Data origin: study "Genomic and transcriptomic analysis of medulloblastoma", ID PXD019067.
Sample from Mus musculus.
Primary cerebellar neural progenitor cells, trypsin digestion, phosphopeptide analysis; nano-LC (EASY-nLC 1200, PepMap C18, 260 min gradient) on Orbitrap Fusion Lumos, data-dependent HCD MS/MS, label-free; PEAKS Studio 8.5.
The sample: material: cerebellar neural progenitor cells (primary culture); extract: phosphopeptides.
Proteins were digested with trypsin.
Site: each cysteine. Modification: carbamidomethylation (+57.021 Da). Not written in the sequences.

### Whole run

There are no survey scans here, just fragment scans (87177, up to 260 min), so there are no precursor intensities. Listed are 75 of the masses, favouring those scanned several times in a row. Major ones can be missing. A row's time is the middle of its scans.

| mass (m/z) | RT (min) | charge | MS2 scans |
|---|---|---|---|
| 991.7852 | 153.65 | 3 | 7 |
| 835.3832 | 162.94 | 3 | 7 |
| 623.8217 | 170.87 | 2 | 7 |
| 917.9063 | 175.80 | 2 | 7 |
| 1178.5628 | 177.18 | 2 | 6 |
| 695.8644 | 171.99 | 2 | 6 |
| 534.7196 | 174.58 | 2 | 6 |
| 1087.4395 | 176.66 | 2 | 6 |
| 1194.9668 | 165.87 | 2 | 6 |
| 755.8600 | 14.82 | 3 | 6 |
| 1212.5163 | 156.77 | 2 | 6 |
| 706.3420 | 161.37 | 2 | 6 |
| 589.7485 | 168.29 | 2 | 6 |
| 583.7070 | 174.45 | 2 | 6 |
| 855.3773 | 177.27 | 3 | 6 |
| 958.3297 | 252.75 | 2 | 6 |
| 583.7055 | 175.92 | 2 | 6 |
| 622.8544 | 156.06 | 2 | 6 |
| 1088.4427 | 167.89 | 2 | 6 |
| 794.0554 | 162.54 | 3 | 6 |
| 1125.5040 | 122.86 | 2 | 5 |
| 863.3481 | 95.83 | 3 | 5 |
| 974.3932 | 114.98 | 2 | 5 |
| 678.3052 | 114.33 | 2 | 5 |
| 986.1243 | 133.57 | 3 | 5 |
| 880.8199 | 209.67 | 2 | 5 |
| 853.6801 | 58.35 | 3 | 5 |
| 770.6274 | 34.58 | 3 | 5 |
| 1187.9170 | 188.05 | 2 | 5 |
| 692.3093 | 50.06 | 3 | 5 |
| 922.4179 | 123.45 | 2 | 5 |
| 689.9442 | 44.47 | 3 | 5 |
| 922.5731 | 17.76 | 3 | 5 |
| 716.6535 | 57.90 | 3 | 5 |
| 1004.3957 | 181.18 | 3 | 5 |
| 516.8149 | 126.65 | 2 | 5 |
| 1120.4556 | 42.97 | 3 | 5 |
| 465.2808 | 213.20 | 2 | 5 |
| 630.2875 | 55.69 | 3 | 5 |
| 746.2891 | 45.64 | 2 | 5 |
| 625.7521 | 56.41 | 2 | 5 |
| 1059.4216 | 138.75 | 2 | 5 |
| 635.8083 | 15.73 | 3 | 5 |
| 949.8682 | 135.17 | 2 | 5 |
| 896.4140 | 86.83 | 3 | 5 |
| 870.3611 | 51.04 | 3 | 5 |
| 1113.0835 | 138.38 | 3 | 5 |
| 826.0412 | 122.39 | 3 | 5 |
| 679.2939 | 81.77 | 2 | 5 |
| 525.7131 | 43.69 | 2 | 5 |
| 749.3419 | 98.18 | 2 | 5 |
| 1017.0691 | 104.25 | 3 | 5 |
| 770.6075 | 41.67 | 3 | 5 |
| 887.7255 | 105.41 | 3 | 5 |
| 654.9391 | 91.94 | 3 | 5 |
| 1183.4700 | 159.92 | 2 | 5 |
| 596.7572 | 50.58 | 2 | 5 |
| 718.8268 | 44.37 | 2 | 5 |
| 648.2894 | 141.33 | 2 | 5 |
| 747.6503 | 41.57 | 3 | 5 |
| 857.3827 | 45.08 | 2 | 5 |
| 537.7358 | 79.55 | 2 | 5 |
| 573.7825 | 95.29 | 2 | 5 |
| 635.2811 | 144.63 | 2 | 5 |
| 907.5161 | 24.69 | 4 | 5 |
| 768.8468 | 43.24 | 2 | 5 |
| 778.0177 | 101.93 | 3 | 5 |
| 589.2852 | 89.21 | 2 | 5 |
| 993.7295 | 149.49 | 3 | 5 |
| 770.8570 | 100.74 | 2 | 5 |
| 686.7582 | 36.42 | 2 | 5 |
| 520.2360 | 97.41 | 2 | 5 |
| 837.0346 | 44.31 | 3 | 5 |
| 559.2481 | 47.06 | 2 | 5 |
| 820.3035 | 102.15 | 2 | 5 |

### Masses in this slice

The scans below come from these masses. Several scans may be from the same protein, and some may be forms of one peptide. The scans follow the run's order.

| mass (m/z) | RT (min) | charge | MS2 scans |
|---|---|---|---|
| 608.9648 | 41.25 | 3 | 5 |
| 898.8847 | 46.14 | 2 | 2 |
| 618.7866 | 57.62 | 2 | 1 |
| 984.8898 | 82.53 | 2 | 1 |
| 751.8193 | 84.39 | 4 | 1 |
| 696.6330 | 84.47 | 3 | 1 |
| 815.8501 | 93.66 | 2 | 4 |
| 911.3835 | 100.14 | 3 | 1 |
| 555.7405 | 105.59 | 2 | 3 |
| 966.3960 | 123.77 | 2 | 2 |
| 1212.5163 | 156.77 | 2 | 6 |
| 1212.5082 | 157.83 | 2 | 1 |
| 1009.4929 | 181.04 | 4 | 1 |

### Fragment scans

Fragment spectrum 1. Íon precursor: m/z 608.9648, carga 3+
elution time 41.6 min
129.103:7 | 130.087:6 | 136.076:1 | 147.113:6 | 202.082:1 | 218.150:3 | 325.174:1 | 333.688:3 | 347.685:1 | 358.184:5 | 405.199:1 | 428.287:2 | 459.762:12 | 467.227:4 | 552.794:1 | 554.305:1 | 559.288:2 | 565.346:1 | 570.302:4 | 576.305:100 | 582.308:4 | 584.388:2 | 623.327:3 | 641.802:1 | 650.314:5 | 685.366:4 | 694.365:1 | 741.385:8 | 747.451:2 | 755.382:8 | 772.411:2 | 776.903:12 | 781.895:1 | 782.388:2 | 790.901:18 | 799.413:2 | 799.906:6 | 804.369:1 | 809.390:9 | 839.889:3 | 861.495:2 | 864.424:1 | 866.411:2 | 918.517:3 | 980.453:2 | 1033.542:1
Assignments: y_1-H2O (129.103) | y_1-NH3 (130.087) | imm. Y (136.076) | y_1 (147.113) | b_2 (202.082) | y_2 (218.150) | b_7-H3PO4(2+) (347.685) | b_3 (358.184) | b_8-H3PO4(2+) (405.199) | y_4 (428.287) | y_8(2+) (459.762) | y_10(2+) (552.794) | b_5 (554.305) | parent-H3PO4(3+) (576.305) | y_5 (584.388) | b_6-H3PO4 (623.327) | b_12-H3PO4(2+) (650.314) | y_13-H3PO4(2+) (685.366) | b_7-H3PO4 (694.365) | y_6 (747.451) | b_14-H3PO4(2+) (755.382) | b_15-H3PO4(2+) (790.901) | b_14(2+) (804.369) | b_8-H3PO4 (809.390) | b_15(2+) (839.889) | y_7 (861.495) | b_9-H3PO4 (866.411) | y_8 (918.517) | b_10-H3PO4 (980.453) | y_9 (1033.542)
Best hit: SNRPVS[Phospho]ADGNYRPLAK (confidence 99%)

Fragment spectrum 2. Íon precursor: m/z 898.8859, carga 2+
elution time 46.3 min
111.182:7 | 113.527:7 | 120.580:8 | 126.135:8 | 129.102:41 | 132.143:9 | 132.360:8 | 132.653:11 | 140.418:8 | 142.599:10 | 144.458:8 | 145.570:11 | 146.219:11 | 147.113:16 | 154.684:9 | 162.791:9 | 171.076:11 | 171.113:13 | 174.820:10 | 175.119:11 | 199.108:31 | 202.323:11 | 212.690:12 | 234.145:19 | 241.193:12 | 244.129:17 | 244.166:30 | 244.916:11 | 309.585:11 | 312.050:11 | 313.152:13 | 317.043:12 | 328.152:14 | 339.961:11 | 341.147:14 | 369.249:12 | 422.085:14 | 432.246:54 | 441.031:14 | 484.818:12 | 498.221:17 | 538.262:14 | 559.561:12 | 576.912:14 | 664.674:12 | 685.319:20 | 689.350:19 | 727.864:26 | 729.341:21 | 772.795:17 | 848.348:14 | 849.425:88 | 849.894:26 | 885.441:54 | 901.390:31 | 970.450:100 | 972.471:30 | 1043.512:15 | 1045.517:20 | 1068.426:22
Assignments: y_1-H2O (129.102) | y_1 (147.113) | a_2 (171.113) | b_2 (199.108) | y_2 (234.145) | b_3 (328.152) | y_4 (432.246) | b_5-H2O (498.221) | y_6 (689.350) | b_7 (729.341) | parent-H3PO4(2+) (849.894) | y_9-H3PO4 (970.450) | y_9 (1068.426)
Best hit: TPESTNVPS[Phospho]DQEPTSK (confidence 99%)

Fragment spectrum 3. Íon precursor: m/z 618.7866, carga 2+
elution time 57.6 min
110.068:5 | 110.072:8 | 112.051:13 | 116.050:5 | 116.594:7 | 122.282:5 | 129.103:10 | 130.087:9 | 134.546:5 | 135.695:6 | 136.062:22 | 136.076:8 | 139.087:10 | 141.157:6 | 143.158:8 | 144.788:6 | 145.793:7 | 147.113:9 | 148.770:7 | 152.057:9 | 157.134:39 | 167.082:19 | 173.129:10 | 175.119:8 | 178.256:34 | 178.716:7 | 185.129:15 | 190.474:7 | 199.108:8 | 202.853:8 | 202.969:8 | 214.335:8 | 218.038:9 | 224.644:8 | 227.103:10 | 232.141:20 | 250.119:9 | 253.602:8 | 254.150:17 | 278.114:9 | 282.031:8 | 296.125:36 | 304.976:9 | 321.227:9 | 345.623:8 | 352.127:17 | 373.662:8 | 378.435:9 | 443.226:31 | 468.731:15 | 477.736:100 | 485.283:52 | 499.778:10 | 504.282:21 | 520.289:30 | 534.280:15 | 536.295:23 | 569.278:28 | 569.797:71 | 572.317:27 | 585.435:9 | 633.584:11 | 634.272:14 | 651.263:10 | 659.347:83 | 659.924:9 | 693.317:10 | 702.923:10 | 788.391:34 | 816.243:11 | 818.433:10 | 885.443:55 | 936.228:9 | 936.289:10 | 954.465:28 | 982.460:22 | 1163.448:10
Assignments: a_2 (157.134) | y_1 (175.119) | b_2 (185.129) | int. PE-CO (199.108) | int. PE (227.103) | y_2 (232.141) | b_3-H3PO4 (254.150) | b_3 (352.127) | y_9(2+) (443.226) | y_10-H3PO4(2+) (477.736) | y_5 (485.283) | y_11-H3PO4(2+) (534.280) | parent-H3PO4(2+) (569.797) | y_6 (572.317) | y_7 (659.347) | y_8 (788.391) | y_9 (885.443) | y_10-H3PO4 (954.465)
Best hit: AIS[Phospho]PESSPGVGR (confidence 99%)

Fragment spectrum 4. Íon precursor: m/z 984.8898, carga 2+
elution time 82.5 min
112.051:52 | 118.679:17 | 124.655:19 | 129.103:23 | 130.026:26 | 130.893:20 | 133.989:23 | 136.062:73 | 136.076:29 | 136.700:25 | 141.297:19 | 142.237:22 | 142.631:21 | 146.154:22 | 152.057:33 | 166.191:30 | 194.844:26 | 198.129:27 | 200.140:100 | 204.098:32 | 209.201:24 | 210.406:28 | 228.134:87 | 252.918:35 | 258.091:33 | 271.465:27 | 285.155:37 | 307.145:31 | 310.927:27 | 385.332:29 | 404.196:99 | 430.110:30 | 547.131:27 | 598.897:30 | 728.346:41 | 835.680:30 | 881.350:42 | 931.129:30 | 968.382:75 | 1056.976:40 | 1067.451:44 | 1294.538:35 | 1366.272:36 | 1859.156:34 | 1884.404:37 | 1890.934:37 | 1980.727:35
Assignments: y_1-H2O (129.103) | imm. Y (136.076) | a_2 (200.140) | b_2 (228.134) | b_3 (285.155) | y_2 (307.145) | y_3 (404.196) | y_7 (881.350) | y_8 (968.382) | y_9 (1067.451) | y_12-H3PO4 (1294.538)
Best hit: NIGYES[Phospho]ASVSSTCEPCK (confidence 70%) / NIGYESAS[Phospho]VSSTCEPCK (confidence 25%)
Positional isomers that this scan does not fully resolve.

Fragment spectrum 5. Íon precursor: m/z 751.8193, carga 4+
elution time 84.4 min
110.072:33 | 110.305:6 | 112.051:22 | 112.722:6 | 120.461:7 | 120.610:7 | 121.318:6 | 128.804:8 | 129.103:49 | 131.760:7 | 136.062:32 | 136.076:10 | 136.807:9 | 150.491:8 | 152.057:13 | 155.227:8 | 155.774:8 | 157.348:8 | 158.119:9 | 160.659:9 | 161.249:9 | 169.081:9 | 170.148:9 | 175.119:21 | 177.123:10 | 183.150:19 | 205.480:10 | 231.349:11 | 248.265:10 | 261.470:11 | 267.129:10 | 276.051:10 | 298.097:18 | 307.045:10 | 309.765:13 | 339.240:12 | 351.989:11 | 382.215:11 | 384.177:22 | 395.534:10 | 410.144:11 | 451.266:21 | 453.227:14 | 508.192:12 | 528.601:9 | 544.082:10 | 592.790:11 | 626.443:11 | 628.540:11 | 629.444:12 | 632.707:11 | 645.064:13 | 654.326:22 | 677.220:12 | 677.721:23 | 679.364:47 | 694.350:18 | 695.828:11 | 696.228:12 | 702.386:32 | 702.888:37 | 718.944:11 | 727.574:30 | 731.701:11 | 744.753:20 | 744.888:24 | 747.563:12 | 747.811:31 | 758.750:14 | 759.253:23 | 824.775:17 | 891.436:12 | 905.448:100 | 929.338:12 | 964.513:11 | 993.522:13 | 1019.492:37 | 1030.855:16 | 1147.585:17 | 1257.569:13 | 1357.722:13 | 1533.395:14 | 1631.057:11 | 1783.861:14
Assignments: imm. H (110.072) | imm. Y (136.076) | y_1 (175.119) | b_2 (298.097) | int. PIK (339.240) | y_3 (451.266) | y_7(2+) (453.227) | b_8(2+) (508.192) | y_11(2+) (679.364) | y_5 (694.350) | y_12(2+) (744.888) | parent-NH3(4+) (747.563) | parent-NH3(4+)+i (747.811) | b_11(2+) (758.750) | b_11(2+)+i (759.253) | y_7 (905.448) | b_14(2+) (929.338) | y_8 (1019.492) | y_9 (1147.585) | y_11 (1357.722)
Best hit: HCSEEKEDEEY[Phospho]MPIKNPNQDIYR (confidence 55%) / HCS[Phospho]EEKEDEEYMPIKNPNQDIYR (confidence 30%)
Positional isomers that this scan does not fully resolve.

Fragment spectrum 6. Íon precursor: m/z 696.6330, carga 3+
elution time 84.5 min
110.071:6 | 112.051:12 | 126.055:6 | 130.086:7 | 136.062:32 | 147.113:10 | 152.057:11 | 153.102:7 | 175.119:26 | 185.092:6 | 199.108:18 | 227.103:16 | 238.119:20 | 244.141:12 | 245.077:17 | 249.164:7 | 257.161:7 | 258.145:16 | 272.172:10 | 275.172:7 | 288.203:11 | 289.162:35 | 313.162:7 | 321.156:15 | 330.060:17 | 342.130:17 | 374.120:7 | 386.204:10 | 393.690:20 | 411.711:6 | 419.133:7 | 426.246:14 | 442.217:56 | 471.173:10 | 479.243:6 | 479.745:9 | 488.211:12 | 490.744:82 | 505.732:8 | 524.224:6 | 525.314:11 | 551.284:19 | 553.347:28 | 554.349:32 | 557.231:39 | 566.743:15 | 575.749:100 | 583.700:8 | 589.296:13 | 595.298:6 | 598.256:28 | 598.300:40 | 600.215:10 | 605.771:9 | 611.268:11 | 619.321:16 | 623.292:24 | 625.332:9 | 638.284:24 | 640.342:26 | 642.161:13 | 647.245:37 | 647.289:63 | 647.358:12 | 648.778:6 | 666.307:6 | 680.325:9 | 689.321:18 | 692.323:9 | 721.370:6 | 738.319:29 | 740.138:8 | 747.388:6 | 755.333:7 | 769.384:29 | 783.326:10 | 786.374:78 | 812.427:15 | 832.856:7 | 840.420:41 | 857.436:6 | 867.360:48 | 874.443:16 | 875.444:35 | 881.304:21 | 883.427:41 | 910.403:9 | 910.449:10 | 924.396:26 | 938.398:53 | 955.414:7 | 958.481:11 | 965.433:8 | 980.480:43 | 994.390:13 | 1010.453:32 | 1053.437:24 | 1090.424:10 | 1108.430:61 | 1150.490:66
Assignments: y_1-NH3 (130.086) | y_1 (147.113) | b_2 (244.141) | y_2-H2O (257.161) | y_2-NH3 (258.145) | y_2 (275.172) | b_3-H3PO4 (313.162) | int. PED (342.130) | int. EDE (374.120) | y_3-H2O (386.204) | b_4-H3PO4 (426.246) | int. PEDE (471.173) | b_4 (524.224) | b_5-H3PO4 (525.314) | y_4 (551.284) | y_9-H2O(2+) (566.743) | y_9(2+) (575.749) | a_5 (595.298) | int. PEDEE (600.215) | y_10(2+) (611.268) | b_5 (623.292) | b_6-H3PO4 (640.342) | y_5 (680.325) | b_6 (738.319) | b_7-H3PO4 (769.384) | b_8-H3PO4 (840.420) | b_7 (867.360) | a_8 (910.403) | y_7 (924.396) | b_8 (938.398) | y_8 (1053.437) | y_9 (1150.490)
Best hit: RSS[Phospho]LVDEAPEDEEFEQK (confidence 85%) / RS[Phospho]SLVDEAPEDEEFEQK (confidence 15%)
Positional isomers that this scan does not fully resolve.

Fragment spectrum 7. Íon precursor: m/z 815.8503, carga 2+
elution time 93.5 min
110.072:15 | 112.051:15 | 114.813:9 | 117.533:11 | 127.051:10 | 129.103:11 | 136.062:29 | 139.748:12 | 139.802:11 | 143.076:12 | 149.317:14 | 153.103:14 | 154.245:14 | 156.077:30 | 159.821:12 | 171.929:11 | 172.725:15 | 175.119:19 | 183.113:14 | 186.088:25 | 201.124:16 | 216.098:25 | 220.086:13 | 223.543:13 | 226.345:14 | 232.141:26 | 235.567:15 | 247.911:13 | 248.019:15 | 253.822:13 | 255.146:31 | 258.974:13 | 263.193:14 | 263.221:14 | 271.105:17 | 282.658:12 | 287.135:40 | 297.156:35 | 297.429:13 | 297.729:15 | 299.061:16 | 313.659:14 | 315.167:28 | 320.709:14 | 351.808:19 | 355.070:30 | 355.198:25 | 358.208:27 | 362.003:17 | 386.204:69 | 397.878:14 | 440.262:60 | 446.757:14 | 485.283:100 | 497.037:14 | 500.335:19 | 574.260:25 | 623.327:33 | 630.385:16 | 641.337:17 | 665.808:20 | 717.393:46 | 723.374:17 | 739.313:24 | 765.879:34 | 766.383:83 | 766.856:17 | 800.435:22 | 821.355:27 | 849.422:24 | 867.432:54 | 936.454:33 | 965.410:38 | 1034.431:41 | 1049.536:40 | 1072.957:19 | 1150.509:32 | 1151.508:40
Relative to scan 3, the neutral mass is about 394.13 Da heavier. The peaks in common include that scan's y_1, y_2 and y_5.
Assignments: y_1 (175.119) | b_2-H2O (183.113) | b_2 (201.124) | y_2 (232.141) | int. TNA (287.135) | b_3-H2O (297.156) | b_3 (315.167) | a_4 (358.208) | b_4 (386.204) | y_5 (485.283) | y_11-H3PO4(2+) (574.260) | y_7-H3PO4 (641.337) | y_7 (739.313) | parent-H3PO4(2+) (766.856) | y_9-H3PO4 (867.432) | y_9 (965.410) | y_10-H3PO4 (1034.431)
Best hit: VTNAIS[Phospho]PESS[Phospho]PGVGR (confidence 80%) / VTNAIS[Phospho]PES[Phospho]SPGVGR (confidence 20%)
Positional isomers that this scan does not fully resolve.

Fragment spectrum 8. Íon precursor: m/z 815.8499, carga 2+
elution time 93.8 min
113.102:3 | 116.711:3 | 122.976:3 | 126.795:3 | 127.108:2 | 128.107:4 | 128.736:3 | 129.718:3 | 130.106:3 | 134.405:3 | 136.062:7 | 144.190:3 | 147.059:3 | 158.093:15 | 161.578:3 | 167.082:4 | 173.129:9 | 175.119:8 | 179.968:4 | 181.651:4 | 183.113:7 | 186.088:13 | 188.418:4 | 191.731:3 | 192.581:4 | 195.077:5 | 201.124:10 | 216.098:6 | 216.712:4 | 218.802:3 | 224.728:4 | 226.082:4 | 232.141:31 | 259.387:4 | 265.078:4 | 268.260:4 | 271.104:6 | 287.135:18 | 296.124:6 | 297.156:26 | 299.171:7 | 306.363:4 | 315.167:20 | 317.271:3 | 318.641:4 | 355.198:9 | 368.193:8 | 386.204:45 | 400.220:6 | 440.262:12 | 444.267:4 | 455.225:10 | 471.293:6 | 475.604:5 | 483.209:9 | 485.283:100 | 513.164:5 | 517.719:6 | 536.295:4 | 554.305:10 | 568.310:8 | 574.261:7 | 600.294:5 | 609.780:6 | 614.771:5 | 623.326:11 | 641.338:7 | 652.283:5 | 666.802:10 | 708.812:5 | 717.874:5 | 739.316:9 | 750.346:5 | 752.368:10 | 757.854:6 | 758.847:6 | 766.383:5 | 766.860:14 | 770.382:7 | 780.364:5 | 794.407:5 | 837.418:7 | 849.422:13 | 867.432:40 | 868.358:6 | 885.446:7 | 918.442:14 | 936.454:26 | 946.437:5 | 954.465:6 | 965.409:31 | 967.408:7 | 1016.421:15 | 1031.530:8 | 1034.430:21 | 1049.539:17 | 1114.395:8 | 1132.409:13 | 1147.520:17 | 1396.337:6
Relative to scan 3, the neutral mass is about 394.13 Da heavier. The peaks in common include that scan's y_1, y_2 and y_5.
Assignments: y_1-NH3 (158.093) | a_2 (173.129) | y_1 (175.119) | b_2-H2O (183.113) | int. NA (186.088) | b_2 (201.124) | int. TN (216.098) | y_2 (232.141) | int. TNA (287.135) | b_3-H2O (297.156) | int. NAI (299.171) | b_3 (315.167) | b_4-H2O (368.193) | b_4 (386.204) | int. TNAI (400.220) | y_9(2+) (483.209) | y_5 (485.283) | y_10-H3PO4(2+) (517.719) | y_6-H3PO4 (554.305) | b_6-H3PO4 (568.310) | y_11-H3PO4(2+) (574.261) | y_12-H3PO4(2+) (609.780) | y_7-H3PO4 (641.338) | y_6 (652.283) | y_13-H3PO4(2+) (666.802) | y_7 (739.316) | parent-H3PO4(2+) (766.860) | y_8-H3PO4 (770.382) | b_8-H3PO4 (794.407) | y_9-H3PO4 (867.432) | y_8 (868.358) | y_9 (965.409) | y_10-H3PO4 (1034.430) | y_10-H2O (1114.395) | y_10 (1132.409) | y_11-H3PO4 (1147.520)
Best hit: VTNAIS[Phospho]PESS[Phospho]PGVGR (confidence 99%)

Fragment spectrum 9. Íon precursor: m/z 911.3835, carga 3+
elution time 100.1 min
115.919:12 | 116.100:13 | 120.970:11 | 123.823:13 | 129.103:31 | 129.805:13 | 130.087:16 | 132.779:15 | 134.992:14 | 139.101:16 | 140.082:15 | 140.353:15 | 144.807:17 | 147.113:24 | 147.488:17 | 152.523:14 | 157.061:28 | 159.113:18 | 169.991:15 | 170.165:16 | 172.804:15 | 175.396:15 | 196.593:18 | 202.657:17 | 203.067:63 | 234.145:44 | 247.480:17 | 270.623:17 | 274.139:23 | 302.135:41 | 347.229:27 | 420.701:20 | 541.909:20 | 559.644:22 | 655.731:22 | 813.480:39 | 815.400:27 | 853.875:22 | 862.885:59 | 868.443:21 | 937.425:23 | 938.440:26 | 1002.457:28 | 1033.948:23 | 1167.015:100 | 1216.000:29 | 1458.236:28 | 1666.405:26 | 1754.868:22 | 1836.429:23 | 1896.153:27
Assignments: y_1-H2O (129.103) | y_1-NH3 (130.087) | y_1 (147.113) | b_2 (203.067) | y_2 (234.145) | a_3 (274.139) | b_3 (302.135) | y_3 (347.229) | y_14-H3PO4(2+) (815.400) | y_20-H3PO4(2+) (1167.015) | y_20(2+) (1216.000)
Best hit: SDVSDQEEDEESERCPVS[Phospho]INLSK (confidence 65%) / SDVSDQEEDEES[Phospho]ERCPVSINLSK (confidence 15%)
Positional isomers that this scan does not fully resolve.

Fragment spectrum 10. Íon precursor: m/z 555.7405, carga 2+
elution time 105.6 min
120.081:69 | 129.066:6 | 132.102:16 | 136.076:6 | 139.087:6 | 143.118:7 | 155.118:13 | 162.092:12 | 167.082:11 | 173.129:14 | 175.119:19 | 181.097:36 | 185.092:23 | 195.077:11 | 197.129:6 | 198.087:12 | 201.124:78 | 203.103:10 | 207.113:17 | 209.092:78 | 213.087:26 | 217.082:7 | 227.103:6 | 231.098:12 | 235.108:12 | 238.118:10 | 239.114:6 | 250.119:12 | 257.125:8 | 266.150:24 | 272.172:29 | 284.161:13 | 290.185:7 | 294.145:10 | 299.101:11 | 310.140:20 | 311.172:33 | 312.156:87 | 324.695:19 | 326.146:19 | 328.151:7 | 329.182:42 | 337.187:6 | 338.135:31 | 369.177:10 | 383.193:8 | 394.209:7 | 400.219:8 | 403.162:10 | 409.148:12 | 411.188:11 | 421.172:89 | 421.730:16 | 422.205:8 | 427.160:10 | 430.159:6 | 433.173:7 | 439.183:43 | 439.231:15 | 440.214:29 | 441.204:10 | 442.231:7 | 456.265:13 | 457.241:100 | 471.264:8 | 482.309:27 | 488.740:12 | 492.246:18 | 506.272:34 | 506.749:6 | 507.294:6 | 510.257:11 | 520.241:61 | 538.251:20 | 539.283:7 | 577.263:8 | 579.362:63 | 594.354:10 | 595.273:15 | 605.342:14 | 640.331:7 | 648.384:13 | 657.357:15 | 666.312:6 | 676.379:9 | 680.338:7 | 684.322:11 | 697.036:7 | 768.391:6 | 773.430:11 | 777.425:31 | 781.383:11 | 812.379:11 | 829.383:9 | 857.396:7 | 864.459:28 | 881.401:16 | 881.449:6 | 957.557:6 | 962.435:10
Assignments: y_1 (132.102) | y_2-H3PO4 (201.124) | b_2-H2O (209.092) | b_2 (227.103) | int. GAQ (257.125) | y_2 (299.101) | a_3 (328.151) | y_3-H3PO4 (329.182) | b_3-H2O (338.135) | y_4-H3PO4 (400.219) | y_3-H2O (409.148) | y_3 (427.160) | b_4-H2O (439.183) | y_5-H3PO4 (457.241) | parent-H3PO4(2+) (506.749) | b_5-H2O (538.251) | b_6-H2O (595.273) | y_7-H3PO4 (657.357) | b_7-H2O (666.312) | b_7 (684.322) | b_8 (812.379) | b_9-H3PO4 (881.401)
Best hit: EPETVGAQS[Phospho]I (confidence 99%)

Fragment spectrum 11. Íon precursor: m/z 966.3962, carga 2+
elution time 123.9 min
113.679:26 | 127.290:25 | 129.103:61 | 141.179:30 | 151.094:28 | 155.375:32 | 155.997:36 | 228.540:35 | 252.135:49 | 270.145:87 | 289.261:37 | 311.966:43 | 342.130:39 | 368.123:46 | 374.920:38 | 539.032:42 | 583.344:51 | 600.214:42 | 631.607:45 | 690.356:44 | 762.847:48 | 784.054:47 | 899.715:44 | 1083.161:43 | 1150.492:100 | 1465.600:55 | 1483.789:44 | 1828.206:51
Assignments: y_1-H2O (129.103) | b_3-H3PO4 (270.145) | int. PED (342.130) | b_3 (368.123) | int. PEDEE (600.214) | y_9 (1150.492) | y_12 (1465.600)
Best hit: S[Phospho]SLVDEAPEDEEFEQK (confidence 40%) / SS[Phospho]LVDEAPEDEEFEQK (confidence 20%)
Positional isomers that this scan does not fully resolve.

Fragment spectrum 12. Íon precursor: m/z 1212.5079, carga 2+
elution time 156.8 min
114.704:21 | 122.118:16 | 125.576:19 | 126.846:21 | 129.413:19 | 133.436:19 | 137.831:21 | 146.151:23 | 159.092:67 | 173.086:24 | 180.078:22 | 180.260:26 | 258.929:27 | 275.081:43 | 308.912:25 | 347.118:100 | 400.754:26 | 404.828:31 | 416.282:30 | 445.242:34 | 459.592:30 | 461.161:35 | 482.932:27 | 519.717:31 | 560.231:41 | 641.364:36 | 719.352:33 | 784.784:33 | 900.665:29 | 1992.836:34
Assignments: imm. W (159.092) | b_2 (347.118) | y_4-H3PO4 (445.242) | b_3 (461.161) | b_4 (560.231)
Best hit: WCNVQSTQEEFEELTTS[Phospho]QK (confidence 40%) / WCNVQSTQEEFEELTT[Phospho]SQK (confidence 15%)
Positional isomers that this scan does not fully resolve.

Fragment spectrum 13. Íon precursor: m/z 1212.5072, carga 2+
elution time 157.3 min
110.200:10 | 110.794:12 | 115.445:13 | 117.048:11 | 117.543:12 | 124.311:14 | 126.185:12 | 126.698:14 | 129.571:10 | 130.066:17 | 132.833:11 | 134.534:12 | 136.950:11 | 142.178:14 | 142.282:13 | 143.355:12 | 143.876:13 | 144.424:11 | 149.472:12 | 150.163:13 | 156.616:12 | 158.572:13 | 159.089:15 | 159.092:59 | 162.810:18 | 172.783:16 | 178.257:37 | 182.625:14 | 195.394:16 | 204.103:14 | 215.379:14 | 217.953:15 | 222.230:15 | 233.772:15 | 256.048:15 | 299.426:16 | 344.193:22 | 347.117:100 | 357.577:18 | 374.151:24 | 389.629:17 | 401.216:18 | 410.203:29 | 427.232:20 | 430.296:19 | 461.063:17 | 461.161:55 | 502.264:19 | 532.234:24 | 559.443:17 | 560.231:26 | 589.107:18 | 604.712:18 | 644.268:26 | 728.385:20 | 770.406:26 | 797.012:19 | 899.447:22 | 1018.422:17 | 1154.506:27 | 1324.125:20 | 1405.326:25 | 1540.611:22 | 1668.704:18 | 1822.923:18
Assignments: imm. W (159.092) | y_3-H3PO4 (344.193) | b_2 (347.117) | int. CNV (374.151) | b_3 (461.161) | a_4 (532.234) | b_4 (560.231) | y_5 (644.268)
Best hit: WCNVQSTQEEFEELTTS[Phospho]QK (confidence 85%)

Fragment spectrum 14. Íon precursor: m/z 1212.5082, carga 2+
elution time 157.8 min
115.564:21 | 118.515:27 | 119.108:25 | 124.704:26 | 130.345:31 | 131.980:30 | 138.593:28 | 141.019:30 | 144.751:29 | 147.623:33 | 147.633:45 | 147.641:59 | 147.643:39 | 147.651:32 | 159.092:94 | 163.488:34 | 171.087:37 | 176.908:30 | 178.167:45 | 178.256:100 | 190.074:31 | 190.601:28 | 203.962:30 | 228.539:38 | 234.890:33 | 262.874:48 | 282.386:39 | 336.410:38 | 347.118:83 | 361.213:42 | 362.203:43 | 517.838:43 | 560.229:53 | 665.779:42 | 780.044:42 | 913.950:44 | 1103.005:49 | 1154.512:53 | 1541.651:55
Assignments: imm. W (159.092) | b_2 (347.118) | y_3 (362.203) | b_4 (560.229)
Best hit: WCNVQSTQEEFEELTT[Phospho]SQK (confidence 35%) / WCNVQSTQEEFEELT[Phospho]TSQK (confidence 20%)
Positional isomers that this scan does not fully resolve.

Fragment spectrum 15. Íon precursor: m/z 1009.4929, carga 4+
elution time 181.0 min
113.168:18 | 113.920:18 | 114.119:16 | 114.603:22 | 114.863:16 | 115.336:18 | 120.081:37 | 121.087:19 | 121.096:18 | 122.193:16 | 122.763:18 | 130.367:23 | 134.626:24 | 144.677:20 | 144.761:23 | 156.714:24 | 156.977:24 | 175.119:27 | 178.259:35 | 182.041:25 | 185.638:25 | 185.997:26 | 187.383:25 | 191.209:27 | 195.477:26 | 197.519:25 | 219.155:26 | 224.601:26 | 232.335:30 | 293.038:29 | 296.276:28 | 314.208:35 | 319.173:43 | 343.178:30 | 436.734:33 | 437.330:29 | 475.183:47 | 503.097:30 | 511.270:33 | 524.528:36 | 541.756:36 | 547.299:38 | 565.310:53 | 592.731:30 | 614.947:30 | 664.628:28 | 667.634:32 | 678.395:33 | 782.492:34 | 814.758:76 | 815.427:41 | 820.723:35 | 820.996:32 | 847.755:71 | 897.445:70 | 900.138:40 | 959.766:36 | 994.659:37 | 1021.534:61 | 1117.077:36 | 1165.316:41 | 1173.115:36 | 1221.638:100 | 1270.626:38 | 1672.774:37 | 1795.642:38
Assignments: imm. F (120.081) | y_1 (175.119) | int. TVI (314.208) | y_3 (319.173) | int. DDPF (475.183) | b_9(2+) (511.270) | b_5-H2O (547.299) | b_5 (565.310) | b_6 (678.395) | y_16-H3PO4(2+) (897.445) | b_9 (1021.534) | y_21-H3PO4(2+) (1173.115) | y_22-H3PO4(2+) (1221.638) | y_22(2+) (1270.626)
Best hit: INHTVILDDPFDDPPDLLIPDRS[Phospho]PEPTKEQLDSGR (confidence 50%) / INHTVILDDPFDDPPDLLIPDRSPEPT[Phospho]KEQLDSGR (confidence 10%)
Positional isomers that this scan does not fully resolve.

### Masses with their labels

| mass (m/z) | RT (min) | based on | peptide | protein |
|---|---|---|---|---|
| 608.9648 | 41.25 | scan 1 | SNRPVS[Phospho]ADGNYRPLAK | Pcm1 |
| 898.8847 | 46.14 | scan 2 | TPESTNVPS[Phospho]DQEPTSK | Pcm1 |
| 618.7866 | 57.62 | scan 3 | AIS[Phospho]PESSPGVGR | Pcm1 |
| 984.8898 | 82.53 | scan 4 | NIGYES[Phospho]ASVSSTCEPCK (site uncertain) | Pcm1 |
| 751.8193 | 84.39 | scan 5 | HCSEEKEDEEY[Phospho]MPIKNPNQDIYR (site uncertain) | Ppil4 |
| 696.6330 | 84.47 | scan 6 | RSS[Phospho]LVDEAPEDEEFEQK (site uncertain) | Pcm1 |
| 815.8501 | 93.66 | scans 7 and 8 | VTNAIS[Phospho]PESS[Phospho]PGVGR | Pcm1 |
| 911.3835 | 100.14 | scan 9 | SDVSDQEEDEESERCPVS[Phospho]INLSK (site uncertain) | Pcm1 |
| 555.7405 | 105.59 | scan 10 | EPETVGAQS[Phospho]I | Pcm1 |
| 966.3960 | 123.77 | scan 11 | S[Phospho]SLVDEAPEDEEFEQK (only a guess) | Pcm1, if the peptide is right |
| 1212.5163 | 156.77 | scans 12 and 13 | WCNVQSTQEEFEELTTS[Phospho]QK | Dck |
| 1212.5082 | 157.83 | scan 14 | WCNVQSTQEEFEELTT[Phospho]SQK (only a guess) | Dck, if the peptide is right |
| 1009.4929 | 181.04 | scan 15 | INHTVILDDPFDDPPDLLIPDRS[Phospho]PEPTKEQLDSGR (only a guess) | Ppil4, if the peptide is right |

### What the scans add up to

- Scans 1, 2, 3, 4, 6, 7, 8, 9 and 10: 8 peptides of Pericentriolar material 1 protein (Pcm1, Q9R0L6). These scans cover residues 60-74, 643-659, 952-967, 1310-1326, 1766-1788, 1847-1862 and 2016-2025 of its 2025 residues. Scan 11 may belong here too.